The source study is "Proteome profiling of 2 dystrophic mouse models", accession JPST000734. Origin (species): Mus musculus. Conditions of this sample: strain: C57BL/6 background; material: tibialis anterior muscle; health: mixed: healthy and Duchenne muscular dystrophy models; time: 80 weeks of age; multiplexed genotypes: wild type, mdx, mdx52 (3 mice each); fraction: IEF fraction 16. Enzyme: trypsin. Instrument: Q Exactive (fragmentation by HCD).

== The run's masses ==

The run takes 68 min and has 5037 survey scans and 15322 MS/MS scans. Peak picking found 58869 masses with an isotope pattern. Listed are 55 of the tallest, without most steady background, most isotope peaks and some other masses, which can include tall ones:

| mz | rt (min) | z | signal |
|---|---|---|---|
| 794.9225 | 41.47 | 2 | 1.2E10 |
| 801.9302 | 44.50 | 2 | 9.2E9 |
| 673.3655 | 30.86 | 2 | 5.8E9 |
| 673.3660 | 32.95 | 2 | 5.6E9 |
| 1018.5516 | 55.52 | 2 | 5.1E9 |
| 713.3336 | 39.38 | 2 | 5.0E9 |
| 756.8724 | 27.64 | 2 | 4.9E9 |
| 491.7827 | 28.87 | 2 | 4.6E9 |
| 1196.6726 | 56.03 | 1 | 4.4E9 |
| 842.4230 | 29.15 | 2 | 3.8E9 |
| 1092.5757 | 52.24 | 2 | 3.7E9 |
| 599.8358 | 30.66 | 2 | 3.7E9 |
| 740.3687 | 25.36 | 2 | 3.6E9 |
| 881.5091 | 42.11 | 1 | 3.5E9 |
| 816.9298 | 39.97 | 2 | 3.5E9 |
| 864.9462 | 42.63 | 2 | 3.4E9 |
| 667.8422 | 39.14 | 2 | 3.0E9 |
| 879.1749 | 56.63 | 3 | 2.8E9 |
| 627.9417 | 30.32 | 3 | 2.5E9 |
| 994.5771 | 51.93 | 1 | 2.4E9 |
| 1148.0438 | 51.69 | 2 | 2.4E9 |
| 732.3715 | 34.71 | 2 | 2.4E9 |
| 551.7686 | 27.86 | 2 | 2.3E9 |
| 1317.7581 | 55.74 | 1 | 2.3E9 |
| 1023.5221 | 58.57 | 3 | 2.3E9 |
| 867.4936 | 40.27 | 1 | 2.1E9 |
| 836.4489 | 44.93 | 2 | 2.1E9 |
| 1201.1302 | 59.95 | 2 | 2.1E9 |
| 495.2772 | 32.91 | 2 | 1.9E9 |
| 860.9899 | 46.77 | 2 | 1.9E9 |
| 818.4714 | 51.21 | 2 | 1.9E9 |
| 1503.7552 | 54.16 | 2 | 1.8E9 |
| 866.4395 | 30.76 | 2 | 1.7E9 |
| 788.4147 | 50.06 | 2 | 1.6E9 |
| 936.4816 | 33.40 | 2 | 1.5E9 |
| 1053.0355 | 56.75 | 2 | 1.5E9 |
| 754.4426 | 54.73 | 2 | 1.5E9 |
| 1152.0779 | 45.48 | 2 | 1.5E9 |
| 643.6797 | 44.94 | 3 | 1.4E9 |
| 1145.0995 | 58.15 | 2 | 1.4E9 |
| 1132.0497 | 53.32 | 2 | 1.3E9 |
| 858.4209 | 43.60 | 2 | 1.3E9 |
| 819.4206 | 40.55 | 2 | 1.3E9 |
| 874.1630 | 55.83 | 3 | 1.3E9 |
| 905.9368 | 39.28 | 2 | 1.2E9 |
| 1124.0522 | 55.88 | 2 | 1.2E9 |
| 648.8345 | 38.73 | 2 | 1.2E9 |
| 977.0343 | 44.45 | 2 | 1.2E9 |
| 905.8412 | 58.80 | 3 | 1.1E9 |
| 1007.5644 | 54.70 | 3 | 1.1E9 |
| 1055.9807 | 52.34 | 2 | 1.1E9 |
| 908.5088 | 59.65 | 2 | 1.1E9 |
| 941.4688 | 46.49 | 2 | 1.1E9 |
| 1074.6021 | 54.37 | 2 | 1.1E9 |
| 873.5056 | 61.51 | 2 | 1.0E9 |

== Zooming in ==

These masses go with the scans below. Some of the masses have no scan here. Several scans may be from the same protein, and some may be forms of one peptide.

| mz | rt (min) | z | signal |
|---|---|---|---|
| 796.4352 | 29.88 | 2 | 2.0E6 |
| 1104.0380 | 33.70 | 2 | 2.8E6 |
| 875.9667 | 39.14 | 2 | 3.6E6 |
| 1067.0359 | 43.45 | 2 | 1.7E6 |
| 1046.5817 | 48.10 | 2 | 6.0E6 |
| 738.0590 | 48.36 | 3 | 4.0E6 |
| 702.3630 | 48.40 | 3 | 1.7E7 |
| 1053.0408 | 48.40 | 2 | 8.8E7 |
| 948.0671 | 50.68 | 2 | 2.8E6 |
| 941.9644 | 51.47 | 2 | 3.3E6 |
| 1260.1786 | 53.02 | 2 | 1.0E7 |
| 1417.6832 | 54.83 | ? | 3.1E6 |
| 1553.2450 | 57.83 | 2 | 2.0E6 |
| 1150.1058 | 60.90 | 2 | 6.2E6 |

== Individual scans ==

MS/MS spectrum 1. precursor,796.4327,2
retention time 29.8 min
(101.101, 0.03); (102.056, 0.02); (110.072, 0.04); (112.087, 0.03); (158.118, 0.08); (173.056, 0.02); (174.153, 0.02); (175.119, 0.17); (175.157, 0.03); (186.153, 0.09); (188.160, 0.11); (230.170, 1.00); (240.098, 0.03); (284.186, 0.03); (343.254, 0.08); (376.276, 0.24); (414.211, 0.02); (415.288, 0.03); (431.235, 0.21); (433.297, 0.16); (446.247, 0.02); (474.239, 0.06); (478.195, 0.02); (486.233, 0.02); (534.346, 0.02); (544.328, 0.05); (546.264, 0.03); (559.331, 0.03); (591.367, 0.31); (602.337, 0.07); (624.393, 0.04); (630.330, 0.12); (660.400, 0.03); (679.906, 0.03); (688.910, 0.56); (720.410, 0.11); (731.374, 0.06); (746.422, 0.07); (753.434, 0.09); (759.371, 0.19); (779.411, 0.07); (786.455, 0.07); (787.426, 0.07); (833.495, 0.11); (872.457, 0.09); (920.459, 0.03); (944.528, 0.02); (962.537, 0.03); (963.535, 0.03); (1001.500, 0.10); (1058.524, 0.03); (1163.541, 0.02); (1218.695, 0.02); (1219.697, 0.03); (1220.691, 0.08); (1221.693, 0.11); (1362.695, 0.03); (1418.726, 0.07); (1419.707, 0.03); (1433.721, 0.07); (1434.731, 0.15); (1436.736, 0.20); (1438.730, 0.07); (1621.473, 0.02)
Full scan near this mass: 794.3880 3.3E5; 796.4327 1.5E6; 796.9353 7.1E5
ID: (+229.16)-DGK(+100.02)ELEGTGK(+229.16)
Confidence in the match: fairly high
Source protein: Titin (Ttn, A2ASS6)
Assigned peaks: 102.056 is imm(E), 230.170 is tag ion, 376.276 is y1, 415.288 is y2-H2O, 433.297 is y2, 534.346 is y3, 591.367 is y4, 602.337 is a3, 630.330 is b3, 720.410 is y5, 731.374 is a4, 759.371 is b4, 787.426 is prec-H2O(2+), 833.495 is y6, 872.457 is b5, 944.528 is y7-H2O, 962.537 is y7, 963.535 is y7 13C, 1001.500 is b6, 1058.524 is b7

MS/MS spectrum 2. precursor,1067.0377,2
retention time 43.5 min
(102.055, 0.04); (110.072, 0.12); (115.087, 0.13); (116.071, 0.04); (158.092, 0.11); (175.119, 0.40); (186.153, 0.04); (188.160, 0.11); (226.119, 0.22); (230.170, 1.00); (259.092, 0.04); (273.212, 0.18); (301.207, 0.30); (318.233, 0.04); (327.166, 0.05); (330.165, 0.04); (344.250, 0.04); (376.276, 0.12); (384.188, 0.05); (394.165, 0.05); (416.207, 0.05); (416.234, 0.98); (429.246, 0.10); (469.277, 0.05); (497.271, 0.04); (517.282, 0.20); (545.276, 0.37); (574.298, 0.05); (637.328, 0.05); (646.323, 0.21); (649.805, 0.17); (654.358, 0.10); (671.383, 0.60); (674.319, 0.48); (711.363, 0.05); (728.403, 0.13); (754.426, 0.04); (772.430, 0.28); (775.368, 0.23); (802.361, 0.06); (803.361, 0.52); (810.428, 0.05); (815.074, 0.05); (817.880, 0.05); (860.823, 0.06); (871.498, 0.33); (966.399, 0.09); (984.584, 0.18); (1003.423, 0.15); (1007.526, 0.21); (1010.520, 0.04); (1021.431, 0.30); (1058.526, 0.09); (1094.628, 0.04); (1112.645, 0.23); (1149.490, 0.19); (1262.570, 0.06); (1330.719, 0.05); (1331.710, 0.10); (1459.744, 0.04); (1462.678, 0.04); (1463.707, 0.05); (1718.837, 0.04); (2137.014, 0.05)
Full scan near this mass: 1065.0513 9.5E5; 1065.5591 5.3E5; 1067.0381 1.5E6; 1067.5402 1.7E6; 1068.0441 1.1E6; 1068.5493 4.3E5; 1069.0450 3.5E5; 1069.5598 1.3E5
ID: (+229.16)-ADEEEW(+31.99)QIVTPQTGLR
Confidence in the match: fairly high
Source protein: Titin (Ttn, A2ASS6)
Assigned peaks: 102.055 is imm(E), 158.092 is y1-NH3, 175.119 is y1, 226.119 is PQ internal, 230.170 is tag ion, 259.092 is EE internal, 273.212 is a1, 301.207 is b1, 327.166 is TPQ internal, 384.188 is PQTG internal, 416.234 is b2, 429.246 is y4-NH3, 497.271 is PQTGL internal, 517.282 is a3, 545.276 is b3, 646.323 is a4, 654.358 is y6-NH3, 671.383 is y6, 674.319 is b4, 754.426 is y7-H2O, 772.430 is y7, 775.368 is a5, 803.361 is b5, 871.498 is y8, 984.584 is y9, 1003.423 is b6-H2O, 1021.431 is b6, 1058.526 is prec-NH3(2+), 1094.628 is y10-H2O, 1112.645 is y10, 1149.490 is b7, 1262.570 is b8, 1330.719 is y11, 1459.744 is y12, 1462.678 is b10

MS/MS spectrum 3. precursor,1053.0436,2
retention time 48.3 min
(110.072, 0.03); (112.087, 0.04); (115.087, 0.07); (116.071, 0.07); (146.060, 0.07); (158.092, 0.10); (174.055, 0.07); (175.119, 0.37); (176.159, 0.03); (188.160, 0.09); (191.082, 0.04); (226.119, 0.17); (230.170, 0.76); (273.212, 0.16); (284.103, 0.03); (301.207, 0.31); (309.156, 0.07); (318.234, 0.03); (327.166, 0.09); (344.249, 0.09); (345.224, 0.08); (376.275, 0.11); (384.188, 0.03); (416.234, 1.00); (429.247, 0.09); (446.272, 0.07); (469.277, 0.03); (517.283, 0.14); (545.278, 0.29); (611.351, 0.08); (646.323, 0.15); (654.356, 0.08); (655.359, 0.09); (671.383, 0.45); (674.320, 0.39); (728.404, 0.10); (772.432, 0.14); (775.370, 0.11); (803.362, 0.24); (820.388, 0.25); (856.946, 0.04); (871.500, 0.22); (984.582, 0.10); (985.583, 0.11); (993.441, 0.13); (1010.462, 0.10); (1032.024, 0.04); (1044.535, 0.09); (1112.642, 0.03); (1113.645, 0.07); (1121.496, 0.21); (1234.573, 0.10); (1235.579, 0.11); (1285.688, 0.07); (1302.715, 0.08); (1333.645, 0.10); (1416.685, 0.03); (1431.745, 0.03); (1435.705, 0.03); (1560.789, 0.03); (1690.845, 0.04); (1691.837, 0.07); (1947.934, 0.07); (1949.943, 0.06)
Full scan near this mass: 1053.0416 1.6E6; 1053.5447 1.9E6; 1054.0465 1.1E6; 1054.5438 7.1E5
Compared with scan 2, this peptide measures about 27.99 Da lighter. Shared peaks include that scan's b4, b5, y1, y6, y7, y8, y9 and y10. Shifted by that mass: that scan's b6 to 993.441, b7 to 1121.496, b8 to 1234.573, y11 to 1302.715.
ID: (+229.16)-ADEEEW(+3.99)QIVTPQTGLR
Confidence in the match: fairly high
Source protein: Titin (Ttn, A2ASS6)
Assigned peaks: 112.087 is imm(R-NH3), 158.092 is y1-NH3, 175.119 is y1, 226.119 is PQ internal, 230.170 is tag ion, 273.212 is a1, 301.207 is b1, 309.156 is TPQ-H2O internal, 327.166 is TPQ internal, 345.224 is y3, 384.188 is PQTG internal, 416.234 is b2, 429.247 is y4-NH3, 446.272 is y4, 517.283 is a3, 545.278 is b3, 646.323 is a4, 654.356 is y6-NH3, 671.383 is y6, 674.320 is b4, 772.432 is y7, 775.370 is a5, 803.362 is b5, 871.500 is y8, 984.582 is y9, 985.583 is y9 13C, 993.441 is b6, 1044.535 is prec-NH3(2+), 1112.642 is y10, 1121.496 is b7, 1234.573 is b8, 1235.579 is b8 13C, 1285.688 is y11-NH3, 1302.715 is y11, 1333.645 is b9, 1416.685 is b10-H2O, 1560.789 is y13

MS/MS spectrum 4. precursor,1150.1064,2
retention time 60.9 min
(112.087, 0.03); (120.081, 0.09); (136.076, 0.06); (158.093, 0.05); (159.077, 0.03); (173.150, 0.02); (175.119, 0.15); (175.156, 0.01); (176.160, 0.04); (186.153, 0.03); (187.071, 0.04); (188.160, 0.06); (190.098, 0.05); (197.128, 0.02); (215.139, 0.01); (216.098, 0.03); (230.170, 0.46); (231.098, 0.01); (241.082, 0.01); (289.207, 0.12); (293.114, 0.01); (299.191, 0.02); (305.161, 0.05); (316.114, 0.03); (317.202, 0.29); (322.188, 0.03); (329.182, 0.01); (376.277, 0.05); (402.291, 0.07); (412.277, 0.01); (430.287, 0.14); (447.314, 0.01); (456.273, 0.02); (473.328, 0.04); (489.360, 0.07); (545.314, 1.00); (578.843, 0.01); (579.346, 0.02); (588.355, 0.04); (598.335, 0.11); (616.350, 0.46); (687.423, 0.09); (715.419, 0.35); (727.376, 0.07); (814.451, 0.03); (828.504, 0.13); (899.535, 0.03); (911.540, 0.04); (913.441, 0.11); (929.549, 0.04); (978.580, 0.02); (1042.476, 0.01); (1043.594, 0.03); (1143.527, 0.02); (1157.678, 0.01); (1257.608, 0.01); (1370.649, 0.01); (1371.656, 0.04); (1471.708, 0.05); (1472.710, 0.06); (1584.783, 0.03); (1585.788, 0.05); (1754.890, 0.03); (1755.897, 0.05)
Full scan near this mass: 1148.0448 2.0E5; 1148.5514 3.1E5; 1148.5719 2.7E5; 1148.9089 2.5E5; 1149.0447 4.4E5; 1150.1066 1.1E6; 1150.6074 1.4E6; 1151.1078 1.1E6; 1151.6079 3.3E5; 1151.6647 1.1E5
ID: (+229.16)-SLDAVITNLTQ(+0.98)GEEYLFR
Confidence in the match: high
Source protein: Titin (Ttn, A2ASS6)
Assigned peaks: 112.087 is imm(R-NH3), 120.081 is imm(F), 136.076 is imm(Y), 158.093 is y1-NH3, 159.077 is DA-CO internal, 175.119 is y1, 187.071 is DA internal, 197.128 is IT-H2O internal, 215.139 is IT internal, 216.098 is TN internal, 230.170 is tag ion, 231.098 is TQ(+0.98) internal, 289.207 is a1, 293.114 is EY internal, 305.161 is y2-NH3, 316.114 is Q(+0.98)GE internal, 317.202 is b1, 322.188 is y2, 329.182 is ITN internal, 402.291 is a2, 412.277 is b2-H2O, 430.287 is b2, 545.314 is b3, 588.355 is a4, 598.335 is y4, 616.350 is b4, 687.423 is a5, 715.419 is b5, 727.376 is y5, 828.504 is b6, 911.540 is b7-H2O, 913.441 is y7, 929.549 is b7, 1042.476 is y8, 1043.594 is b8, 1143.527 is y9, 1370.649 is y11, 1471.708 is y12, 1472.710 is y12 13C, 1584.783 is y13, 1585.788 is y13 13C, 1754.890 is y15, 1755.897 is y15 13C

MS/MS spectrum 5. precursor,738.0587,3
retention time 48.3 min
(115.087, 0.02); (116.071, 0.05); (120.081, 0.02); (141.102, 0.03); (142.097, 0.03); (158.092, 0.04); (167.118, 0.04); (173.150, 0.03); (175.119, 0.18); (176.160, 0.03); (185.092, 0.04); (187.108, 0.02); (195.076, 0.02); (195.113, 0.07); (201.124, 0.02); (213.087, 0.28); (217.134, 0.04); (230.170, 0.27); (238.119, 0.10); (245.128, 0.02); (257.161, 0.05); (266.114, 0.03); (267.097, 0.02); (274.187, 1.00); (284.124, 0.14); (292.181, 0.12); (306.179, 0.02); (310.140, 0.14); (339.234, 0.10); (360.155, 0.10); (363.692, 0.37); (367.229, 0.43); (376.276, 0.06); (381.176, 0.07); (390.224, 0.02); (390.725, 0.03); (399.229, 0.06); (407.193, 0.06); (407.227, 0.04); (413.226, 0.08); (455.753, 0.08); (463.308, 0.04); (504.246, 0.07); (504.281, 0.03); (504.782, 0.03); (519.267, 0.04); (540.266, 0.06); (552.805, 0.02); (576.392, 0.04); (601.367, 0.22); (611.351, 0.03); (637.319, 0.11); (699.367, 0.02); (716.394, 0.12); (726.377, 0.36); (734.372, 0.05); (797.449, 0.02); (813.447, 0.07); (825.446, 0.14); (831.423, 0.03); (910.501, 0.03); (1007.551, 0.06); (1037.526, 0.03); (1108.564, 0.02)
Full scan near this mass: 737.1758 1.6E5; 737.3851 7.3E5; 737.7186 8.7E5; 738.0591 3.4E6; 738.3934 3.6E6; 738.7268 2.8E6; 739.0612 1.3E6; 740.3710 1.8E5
ID: (+229.16)-HPFDVPDAPPPPN(+0.98)IVDVR
Confidence in the match: high
Source protein: Titin (Ttn, A2ASS6)
Assigned peaks: 120.081 is imm(F), 158.092 is y1-NH3, 175.119 is y1, 185.092 is PD-CO internal, 195.113 is y3(2+), 213.087 is PD internal, 217.134 is PF-CO internal, 230.170 is tag ion, 245.128 is PF internal, 257.161 is y2-NH3, 274.187 is y2, 284.124 is PDA internal, 292.181 is y5-H2O(2+), 306.179 is b3(2+), 310.140 is PPN(+0.98) internal, 339.234 is a1, 360.155 is PFD internal, 363.692 is b4(2+), 367.229 is b1, 381.176 is PDAP internal, 407.193 is PPPN(+0.98) internal, 407.227 is y7(2+), 413.226 is b5(2+), 455.753 is y8(2+), 504.246 is PPPPN(+0.98) internal, 504.281 is y9(2+), 504.782 is y9(2+) 13C, 519.267 is b7(2+), 540.266 is PN(+0.98)IVD internal, 552.805 is y10(2+), 601.367 is y5, 611.351 is b3, 637.319 is y12-NH3(2+), 699.367 is y6-NH3, 716.394 is y6, 726.377 is b4, 797.449 is a5, 813.447 is y7, 825.446 is b5, 910.501 is y8, 1007.551 is y9, 1037.526 is b7, 1108.564 is b8

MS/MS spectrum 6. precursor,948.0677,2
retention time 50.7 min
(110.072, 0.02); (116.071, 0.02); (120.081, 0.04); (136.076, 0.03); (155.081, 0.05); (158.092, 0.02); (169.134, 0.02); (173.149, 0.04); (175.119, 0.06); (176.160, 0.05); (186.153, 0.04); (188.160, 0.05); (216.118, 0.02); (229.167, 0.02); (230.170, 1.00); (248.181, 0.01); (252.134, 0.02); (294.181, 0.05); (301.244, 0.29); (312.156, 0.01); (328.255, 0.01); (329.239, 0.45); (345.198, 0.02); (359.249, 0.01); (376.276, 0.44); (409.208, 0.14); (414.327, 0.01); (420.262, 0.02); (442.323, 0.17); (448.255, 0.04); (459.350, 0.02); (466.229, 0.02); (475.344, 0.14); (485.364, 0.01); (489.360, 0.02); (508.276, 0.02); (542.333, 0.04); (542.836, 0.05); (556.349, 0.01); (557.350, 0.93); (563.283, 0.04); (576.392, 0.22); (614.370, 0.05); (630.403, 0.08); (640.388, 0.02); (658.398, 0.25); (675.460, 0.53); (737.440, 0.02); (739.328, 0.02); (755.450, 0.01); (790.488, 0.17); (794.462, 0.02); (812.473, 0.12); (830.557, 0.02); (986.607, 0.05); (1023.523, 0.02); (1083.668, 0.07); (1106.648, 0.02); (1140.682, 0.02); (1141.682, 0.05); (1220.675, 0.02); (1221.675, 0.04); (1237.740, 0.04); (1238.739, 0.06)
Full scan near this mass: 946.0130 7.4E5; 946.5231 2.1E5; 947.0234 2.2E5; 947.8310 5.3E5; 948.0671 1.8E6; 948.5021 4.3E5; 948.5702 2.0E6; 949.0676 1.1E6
ID: (+229.16)-VLDTPGPPVN(+0.98)VTVK(+229.16)
Confidence in the match: high
Source protein: Titin (Ttn, A2ASS6)
Assigned peaks: 155.081 is PG internal, 230.170 is tag ion, 252.134 is PGP internal, 294.181 is PPV internal, 301.244 is a1, 312.156 is PVN(+0.98) internal, 329.239 is b1, 359.249 is y1-NH3, 376.276 is y1, 409.208 is PPVN(+0.98) internal, 414.327 is a2, 442.323 is b2, 448.255 is PGPPV internal, 475.344 is y2, 508.276 is PPVN(+0.98)V internal, 542.333 is y8(2+), 542.836 is y8(2+) 13C, 557.350 is b3, 563.283 is PGPPVN(+0.98) internal, 576.392 is y3, 630.403 is a4, 640.388 is b4-H2O, 658.398 is b4, 675.460 is y4, 737.440 is b5-H2O, 755.450 is b5, 790.488 is y5, 794.462 is b6-H2O, 812.473 is b6, 986.607 is y7, 1083.668 is y8, 1140.682 is y9, 1220.675 is b10, 1237.740 is y10, 1238.739 is y10 13C

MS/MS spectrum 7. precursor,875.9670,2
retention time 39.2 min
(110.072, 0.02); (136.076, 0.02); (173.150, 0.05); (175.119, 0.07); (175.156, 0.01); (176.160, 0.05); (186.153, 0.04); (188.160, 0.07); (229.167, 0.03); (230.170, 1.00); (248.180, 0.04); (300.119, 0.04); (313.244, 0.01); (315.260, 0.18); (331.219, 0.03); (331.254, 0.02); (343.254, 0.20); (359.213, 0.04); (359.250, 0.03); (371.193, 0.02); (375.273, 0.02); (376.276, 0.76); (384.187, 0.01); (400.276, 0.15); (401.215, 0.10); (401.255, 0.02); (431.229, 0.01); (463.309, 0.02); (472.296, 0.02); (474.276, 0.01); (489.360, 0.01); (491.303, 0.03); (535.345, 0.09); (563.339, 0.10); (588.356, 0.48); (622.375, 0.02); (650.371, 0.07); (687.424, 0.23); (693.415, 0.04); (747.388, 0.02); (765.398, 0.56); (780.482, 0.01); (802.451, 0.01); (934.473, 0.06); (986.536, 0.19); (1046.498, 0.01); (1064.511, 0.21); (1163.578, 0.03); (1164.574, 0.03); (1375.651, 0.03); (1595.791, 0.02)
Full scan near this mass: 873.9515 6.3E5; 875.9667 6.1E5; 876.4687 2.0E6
ID: (+229.16)-IGYSDPSDVPDK(+229.16)
Confidence in the match: high
Source protein: Titin (Ttn, A2ASS6)
Assigned peaks: 136.076 is imm(Y), 230.170 is tag ion, 300.119 is SDP internal, 315.260 is a1, 343.254 is b1, 359.250 is y1-NH3, 376.276 is y1, 400.276 is b2, 474.276 is y2-NH3, 491.303 is y2, 535.345 is a3, 563.339 is b3, 588.356 is y3, 622.375 is a4, 650.371 is b4, 687.424 is y4, 747.388 is b5-H2O, 765.398 is b5, 802.451 is y5, 986.536 is y7, 1046.498 is b8-H2O, 1064.511 is b8, 1163.578 is b9, 1164.574 is b9 13C, 1375.651 is b11

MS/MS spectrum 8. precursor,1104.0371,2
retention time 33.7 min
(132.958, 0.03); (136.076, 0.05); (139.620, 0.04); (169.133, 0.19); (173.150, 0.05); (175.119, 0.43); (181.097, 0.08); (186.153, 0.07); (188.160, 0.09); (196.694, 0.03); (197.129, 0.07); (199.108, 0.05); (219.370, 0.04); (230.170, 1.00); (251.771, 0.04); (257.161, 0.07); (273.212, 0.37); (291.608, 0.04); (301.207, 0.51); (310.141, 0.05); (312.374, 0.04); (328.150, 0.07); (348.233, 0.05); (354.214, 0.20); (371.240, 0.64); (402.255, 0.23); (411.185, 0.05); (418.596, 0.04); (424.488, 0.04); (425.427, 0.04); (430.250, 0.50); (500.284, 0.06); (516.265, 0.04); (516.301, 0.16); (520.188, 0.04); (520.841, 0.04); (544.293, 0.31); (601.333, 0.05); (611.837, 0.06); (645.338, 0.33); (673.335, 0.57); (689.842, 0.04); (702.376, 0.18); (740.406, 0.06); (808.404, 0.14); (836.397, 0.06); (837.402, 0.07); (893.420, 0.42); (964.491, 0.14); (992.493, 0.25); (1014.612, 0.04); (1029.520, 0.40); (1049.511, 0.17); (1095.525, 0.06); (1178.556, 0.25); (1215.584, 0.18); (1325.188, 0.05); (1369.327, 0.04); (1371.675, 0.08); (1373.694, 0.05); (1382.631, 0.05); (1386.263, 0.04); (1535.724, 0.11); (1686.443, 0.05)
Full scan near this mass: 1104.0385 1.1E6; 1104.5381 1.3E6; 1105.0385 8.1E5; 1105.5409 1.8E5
ID: (+229.16)-AENEYGVGEPTETTEPVR
Confidence in the match: high
Source protein: Titin (Ttn, A2ASS6)
Assigned peaks: 136.076 is imm(Y), 169.133 is PV-CO internal, 175.119 is y1, 181.097 is PT-H2O internal, 197.129 is PV internal, 199.108 is PT internal, 230.170 is tag ion, 257.161 is y2-NH3, 273.212 is a1, 301.207 is b1, 310.141 is EPT-H2O internal, 328.150 is EPT internal, 354.214 is y3-NH3, 371.240 is y3, 402.255 is a2, 430.250 is b2, 500.284 is y4, 516.301 is a3, 544.293 is b3, 601.333 is y5, 645.338 is a4, 673.335 is b4, 702.376 is y6, 808.404 is a5, 836.397 is b5, 893.420 is b6, 964.491 is a7, 992.493 is b7, 1029.520 is y9, 1049.511 is b8, 1095.525 is prec-NH3(2+), 1178.556 is b9, 1215.584 is y11, 1371.675 is y13

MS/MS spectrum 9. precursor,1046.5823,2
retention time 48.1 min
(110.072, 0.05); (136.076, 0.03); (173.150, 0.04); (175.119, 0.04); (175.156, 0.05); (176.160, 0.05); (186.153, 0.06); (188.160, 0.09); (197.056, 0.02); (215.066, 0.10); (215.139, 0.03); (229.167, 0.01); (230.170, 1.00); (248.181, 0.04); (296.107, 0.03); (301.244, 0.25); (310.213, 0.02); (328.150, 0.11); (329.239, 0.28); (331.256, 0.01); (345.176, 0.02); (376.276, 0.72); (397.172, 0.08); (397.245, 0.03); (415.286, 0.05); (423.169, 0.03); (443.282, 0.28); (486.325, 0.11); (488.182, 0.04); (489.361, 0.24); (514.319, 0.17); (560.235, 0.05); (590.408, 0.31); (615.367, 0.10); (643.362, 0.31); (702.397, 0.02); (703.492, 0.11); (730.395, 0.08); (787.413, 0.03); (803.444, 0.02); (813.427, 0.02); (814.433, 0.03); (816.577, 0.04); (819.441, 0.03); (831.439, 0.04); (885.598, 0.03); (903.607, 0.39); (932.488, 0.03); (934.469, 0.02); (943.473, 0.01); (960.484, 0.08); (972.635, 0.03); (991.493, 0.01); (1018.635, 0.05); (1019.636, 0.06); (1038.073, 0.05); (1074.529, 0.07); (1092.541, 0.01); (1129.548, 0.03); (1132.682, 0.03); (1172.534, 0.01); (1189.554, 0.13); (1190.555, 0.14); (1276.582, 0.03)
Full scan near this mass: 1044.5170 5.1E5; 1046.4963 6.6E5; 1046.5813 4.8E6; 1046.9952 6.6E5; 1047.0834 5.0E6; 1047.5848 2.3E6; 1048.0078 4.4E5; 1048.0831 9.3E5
ID: (+229.16)-VNAESTENN(+0.98)SLLTIK(+229.16)
Confidence in the match: high
Source protein: Titin (Ttn, A2ASS6)
Assigned peaks: 215.139 is LT internal, 230.170 is tag ion, 301.244 is a1, 329.239 is b1, 376.276 is y1, 415.286 is a2, 443.282 is b2, 486.325 is a3, 489.361 is y2, 514.319 is b3, 590.408 is y3, 615.367 is a4, 643.362 is b4, 702.397 is a5, 703.492 is y4, 730.395 is b5, 803.444 is a6, 813.427 is b6-H2O, 816.577 is y5, 831.439 is b6, 885.598 is y6-H2O, 903.607 is y6, 932.488 is a7, 960.484 is b7, 1018.635 is y7, 1019.636 is y7 13C, 1038.073 is prec-NH3(2+), 1074.529 is b8, 1132.682 is y8, 1172.534 is b9-NH3, 1189.554 is b9, 1190.555 is b9 13C, 1276.582 is b10

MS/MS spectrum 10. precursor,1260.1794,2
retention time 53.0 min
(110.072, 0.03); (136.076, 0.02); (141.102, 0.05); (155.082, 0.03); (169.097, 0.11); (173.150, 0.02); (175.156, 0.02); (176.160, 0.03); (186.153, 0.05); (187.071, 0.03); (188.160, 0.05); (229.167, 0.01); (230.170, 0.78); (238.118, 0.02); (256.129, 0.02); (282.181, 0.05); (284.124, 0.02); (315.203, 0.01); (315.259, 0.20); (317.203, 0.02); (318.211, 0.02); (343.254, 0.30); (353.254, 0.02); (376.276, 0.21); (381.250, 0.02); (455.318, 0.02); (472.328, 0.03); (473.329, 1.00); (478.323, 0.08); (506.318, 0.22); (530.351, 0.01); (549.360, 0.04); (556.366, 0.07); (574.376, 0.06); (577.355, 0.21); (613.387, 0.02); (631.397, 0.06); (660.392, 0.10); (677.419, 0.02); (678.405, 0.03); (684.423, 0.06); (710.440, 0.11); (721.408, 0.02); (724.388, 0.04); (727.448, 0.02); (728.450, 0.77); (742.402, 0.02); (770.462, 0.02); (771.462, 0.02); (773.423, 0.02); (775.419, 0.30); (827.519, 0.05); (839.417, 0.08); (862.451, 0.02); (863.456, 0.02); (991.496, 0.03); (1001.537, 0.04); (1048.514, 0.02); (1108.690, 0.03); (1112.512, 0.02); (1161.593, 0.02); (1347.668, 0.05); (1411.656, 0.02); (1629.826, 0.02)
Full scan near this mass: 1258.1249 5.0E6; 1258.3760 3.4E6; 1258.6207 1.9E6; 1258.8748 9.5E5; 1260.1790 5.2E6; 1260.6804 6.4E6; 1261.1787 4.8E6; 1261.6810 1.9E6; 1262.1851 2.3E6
ID: (+229.16)-IYAM(+15.99)N(+0.98)SEGLGEPALVPGTPK(+229.16)
Confidence in the match: high
Source protein: Titin (Ttn, A2ASS6)
Assigned peaks: 136.076 is imm(Y), 141.102 is PA-CO internal, 155.082 is PG internal, 169.097 is PA internal, 187.071 is EG internal, 230.170 is tag ion, 238.118 is PGT-H2O internal, 256.129 is PGT internal, 282.181 is PAL internal, 284.124 is GEP internal, 315.259 is a1, 343.254 is b1, 376.276 is y1, 381.250 is PALV internal, 455.318 is y2-H2O, 473.329 is y2, 478.323 is a2, 506.318 is b2, 549.360 is a3, 556.366 is y3-H2O, 574.376 is y3, 577.355 is b3, 613.387 is y4-H2O, 631.397 is y4, 660.392 is b4-CH4SO, 710.440 is y5-H2O, 724.388 is b4, 728.450 is y5, 775.419 is b5-CH4SO, 827.519 is y6, 839.417 is b5, 862.451 is b6-CH4SO, 991.496 is b7-CH4SO, 1048.514 is b8-CH4SO, 1108.690 is y9, 1112.512 is b8, 1161.593 is b9-CH4SO, 1347.668 is b11-CH4SO, 1411.656 is b11

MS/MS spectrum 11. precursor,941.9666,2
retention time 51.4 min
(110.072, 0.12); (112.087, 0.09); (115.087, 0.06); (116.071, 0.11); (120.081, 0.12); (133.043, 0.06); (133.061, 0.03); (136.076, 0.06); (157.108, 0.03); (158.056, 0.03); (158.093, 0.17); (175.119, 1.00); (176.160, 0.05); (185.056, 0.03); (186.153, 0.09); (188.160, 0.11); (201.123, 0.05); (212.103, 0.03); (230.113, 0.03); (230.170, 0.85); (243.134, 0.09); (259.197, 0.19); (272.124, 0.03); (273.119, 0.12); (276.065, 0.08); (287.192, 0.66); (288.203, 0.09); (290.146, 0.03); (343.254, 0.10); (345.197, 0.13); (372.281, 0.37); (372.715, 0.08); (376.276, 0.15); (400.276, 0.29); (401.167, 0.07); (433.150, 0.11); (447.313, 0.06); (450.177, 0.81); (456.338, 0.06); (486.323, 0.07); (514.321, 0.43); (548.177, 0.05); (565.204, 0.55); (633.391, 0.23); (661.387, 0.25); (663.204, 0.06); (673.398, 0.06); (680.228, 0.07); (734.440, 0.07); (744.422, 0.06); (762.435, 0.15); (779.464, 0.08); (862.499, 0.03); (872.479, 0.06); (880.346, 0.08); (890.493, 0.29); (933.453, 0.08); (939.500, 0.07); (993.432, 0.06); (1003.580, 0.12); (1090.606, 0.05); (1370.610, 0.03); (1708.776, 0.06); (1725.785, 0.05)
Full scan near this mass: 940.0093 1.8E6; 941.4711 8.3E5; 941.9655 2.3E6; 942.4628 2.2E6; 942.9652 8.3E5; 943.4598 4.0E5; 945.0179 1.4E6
ID: (+229.16)-GINFTQLSIDN(+0.98)C(+57.02)DR
Confidence in the match: high
Source protein: Titin (Ttn, A2ASS6)
Assigned peaks: 112.087 is imm(R-NH3), 120.081 is imm(F), 133.043 is imm(C(cam)), 157.108 is y1-H2O, 158.093 is y1-NH3, 175.119 is y1, 201.123 is LS internal, 212.103 is TQ-H2O internal, 230.113 is TQ internal, 230.170 is tag ion, 259.197 is a1, 273.119 is y2-NH3, 276.065 is N(+0.98)C(+57.02) internal, 287.192 is b1, 290.146 is y2, 372.281 is a2, 400.276 is b2, 433.150 is y3-NH3, 450.177 is y3, 486.323 is a3, 514.321 is b3, 548.177 is y4-NH3, 565.204 is y4, 633.391 is a4, 661.387 is b4, 663.204 is y5-NH3, 680.228 is y5, 734.440 is a5, 744.422 is b5-H2O, 762.435 is b5, 862.499 is a6, 872.479 is b6-H2O, 880.346 is y7, 890.493 is b6, 933.453 is prec-NH3(2+), 993.432 is y8, 1003.580 is b7, 1090.606 is b8

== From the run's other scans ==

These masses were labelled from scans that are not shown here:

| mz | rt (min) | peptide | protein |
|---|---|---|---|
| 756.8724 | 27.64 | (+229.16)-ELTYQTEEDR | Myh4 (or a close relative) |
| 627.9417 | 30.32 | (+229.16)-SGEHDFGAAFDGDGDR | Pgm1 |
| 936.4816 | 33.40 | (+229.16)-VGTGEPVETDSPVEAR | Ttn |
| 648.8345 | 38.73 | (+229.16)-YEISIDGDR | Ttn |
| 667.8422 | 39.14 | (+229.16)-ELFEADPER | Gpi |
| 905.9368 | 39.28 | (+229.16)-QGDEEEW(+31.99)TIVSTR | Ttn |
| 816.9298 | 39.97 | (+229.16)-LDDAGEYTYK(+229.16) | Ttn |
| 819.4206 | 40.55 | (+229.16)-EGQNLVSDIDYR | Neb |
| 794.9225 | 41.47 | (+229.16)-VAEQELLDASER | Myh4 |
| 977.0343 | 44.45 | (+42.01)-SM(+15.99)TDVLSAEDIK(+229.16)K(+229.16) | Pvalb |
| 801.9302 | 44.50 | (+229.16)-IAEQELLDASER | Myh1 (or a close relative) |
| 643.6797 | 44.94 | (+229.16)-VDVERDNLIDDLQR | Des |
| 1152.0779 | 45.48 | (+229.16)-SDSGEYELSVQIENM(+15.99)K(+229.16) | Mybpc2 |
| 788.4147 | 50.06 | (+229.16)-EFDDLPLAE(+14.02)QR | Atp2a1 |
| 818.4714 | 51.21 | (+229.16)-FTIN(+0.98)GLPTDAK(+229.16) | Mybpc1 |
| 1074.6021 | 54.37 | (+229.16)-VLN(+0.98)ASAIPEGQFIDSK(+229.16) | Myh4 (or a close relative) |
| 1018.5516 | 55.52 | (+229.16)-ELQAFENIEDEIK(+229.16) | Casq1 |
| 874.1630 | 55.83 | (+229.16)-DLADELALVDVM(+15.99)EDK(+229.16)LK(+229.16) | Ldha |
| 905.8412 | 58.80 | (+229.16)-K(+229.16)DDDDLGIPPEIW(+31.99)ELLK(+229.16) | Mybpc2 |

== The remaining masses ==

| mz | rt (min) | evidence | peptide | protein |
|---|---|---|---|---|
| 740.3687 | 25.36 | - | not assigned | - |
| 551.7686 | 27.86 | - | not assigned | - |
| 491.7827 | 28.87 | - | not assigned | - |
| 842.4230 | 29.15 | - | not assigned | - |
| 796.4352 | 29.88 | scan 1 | (+229.16)-DGK(+100.02)ELEGTGK(+229.16) | Ttn |
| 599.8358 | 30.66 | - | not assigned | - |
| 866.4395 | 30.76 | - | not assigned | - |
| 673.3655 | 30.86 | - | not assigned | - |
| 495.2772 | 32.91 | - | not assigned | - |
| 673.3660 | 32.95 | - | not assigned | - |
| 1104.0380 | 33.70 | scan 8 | (+229.16)-AENEYGVGEPTETTEPVR | Ttn |
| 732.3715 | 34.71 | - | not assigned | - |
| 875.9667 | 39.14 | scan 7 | (+229.16)-IGYSDPSDVPDK(+229.16) | Ttn |
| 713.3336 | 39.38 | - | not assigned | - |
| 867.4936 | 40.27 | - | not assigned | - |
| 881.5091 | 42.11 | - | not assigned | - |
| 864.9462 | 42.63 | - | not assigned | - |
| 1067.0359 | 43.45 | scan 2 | (+229.16)-ADEEEW(+31.99)QIVTPQTGLR | Ttn |
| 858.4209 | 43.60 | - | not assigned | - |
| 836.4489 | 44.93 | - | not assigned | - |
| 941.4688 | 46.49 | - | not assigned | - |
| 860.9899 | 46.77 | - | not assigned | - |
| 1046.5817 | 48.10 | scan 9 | (+229.16)-VNAESTENN(+0.98)SLLTIK(+229.16) | Ttn |
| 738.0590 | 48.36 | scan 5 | (+229.16)-HPFDVPDAPPPPN(+0.98)IVDVR | Ttn |
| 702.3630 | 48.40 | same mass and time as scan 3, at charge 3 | (+229.16)-ADEEEW(+3.99)QIVTPQTGLR | Ttn |
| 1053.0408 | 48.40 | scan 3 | (+229.16)-ADEEEW(+3.99)QIVTPQTGLR | Ttn |
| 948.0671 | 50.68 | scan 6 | (+229.16)-VLDTPGPPVN(+0.98)VTVK(+229.16) | Ttn |
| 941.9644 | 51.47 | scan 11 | (+229.16)-GINFTQLSIDN(+0.98)C(+57.02)DR | Ttn |
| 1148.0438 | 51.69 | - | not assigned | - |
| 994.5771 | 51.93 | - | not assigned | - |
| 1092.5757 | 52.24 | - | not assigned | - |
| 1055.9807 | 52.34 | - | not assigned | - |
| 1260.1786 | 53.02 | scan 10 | (+229.16)-IYAM(+15.99)N(+0.98)SEGLGEPALVPGTPK(+229.16) | Ttn |
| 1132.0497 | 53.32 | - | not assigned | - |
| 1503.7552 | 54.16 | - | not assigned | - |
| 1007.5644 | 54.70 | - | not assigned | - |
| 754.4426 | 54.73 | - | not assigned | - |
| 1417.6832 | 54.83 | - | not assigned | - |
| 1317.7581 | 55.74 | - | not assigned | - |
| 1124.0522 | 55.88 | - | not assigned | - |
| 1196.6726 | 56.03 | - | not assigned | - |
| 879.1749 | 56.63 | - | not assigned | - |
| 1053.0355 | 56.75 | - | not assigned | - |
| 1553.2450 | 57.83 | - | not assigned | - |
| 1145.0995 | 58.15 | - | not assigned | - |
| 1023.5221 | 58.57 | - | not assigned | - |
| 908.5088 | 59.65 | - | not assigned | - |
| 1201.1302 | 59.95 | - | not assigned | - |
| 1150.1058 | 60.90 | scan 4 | (+229.16)-SLDAVITNLTQ(+0.98)GEEYLFR | Ttn |
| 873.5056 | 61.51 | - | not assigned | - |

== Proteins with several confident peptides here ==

- Scans 1, 2, 3, 4, 5, 6, 7, 8, 9, 10 and 11: 10 peptides of Titin (Ttn, A2ASS6). These scans cover residues 21459-21470, 21572-21585, 21960-21977, 22732-22749, 23287-23296, 23620-23639, 23983-23997, 24974-24991, 25750-25765 and 25863-25876 of its 35213 residues.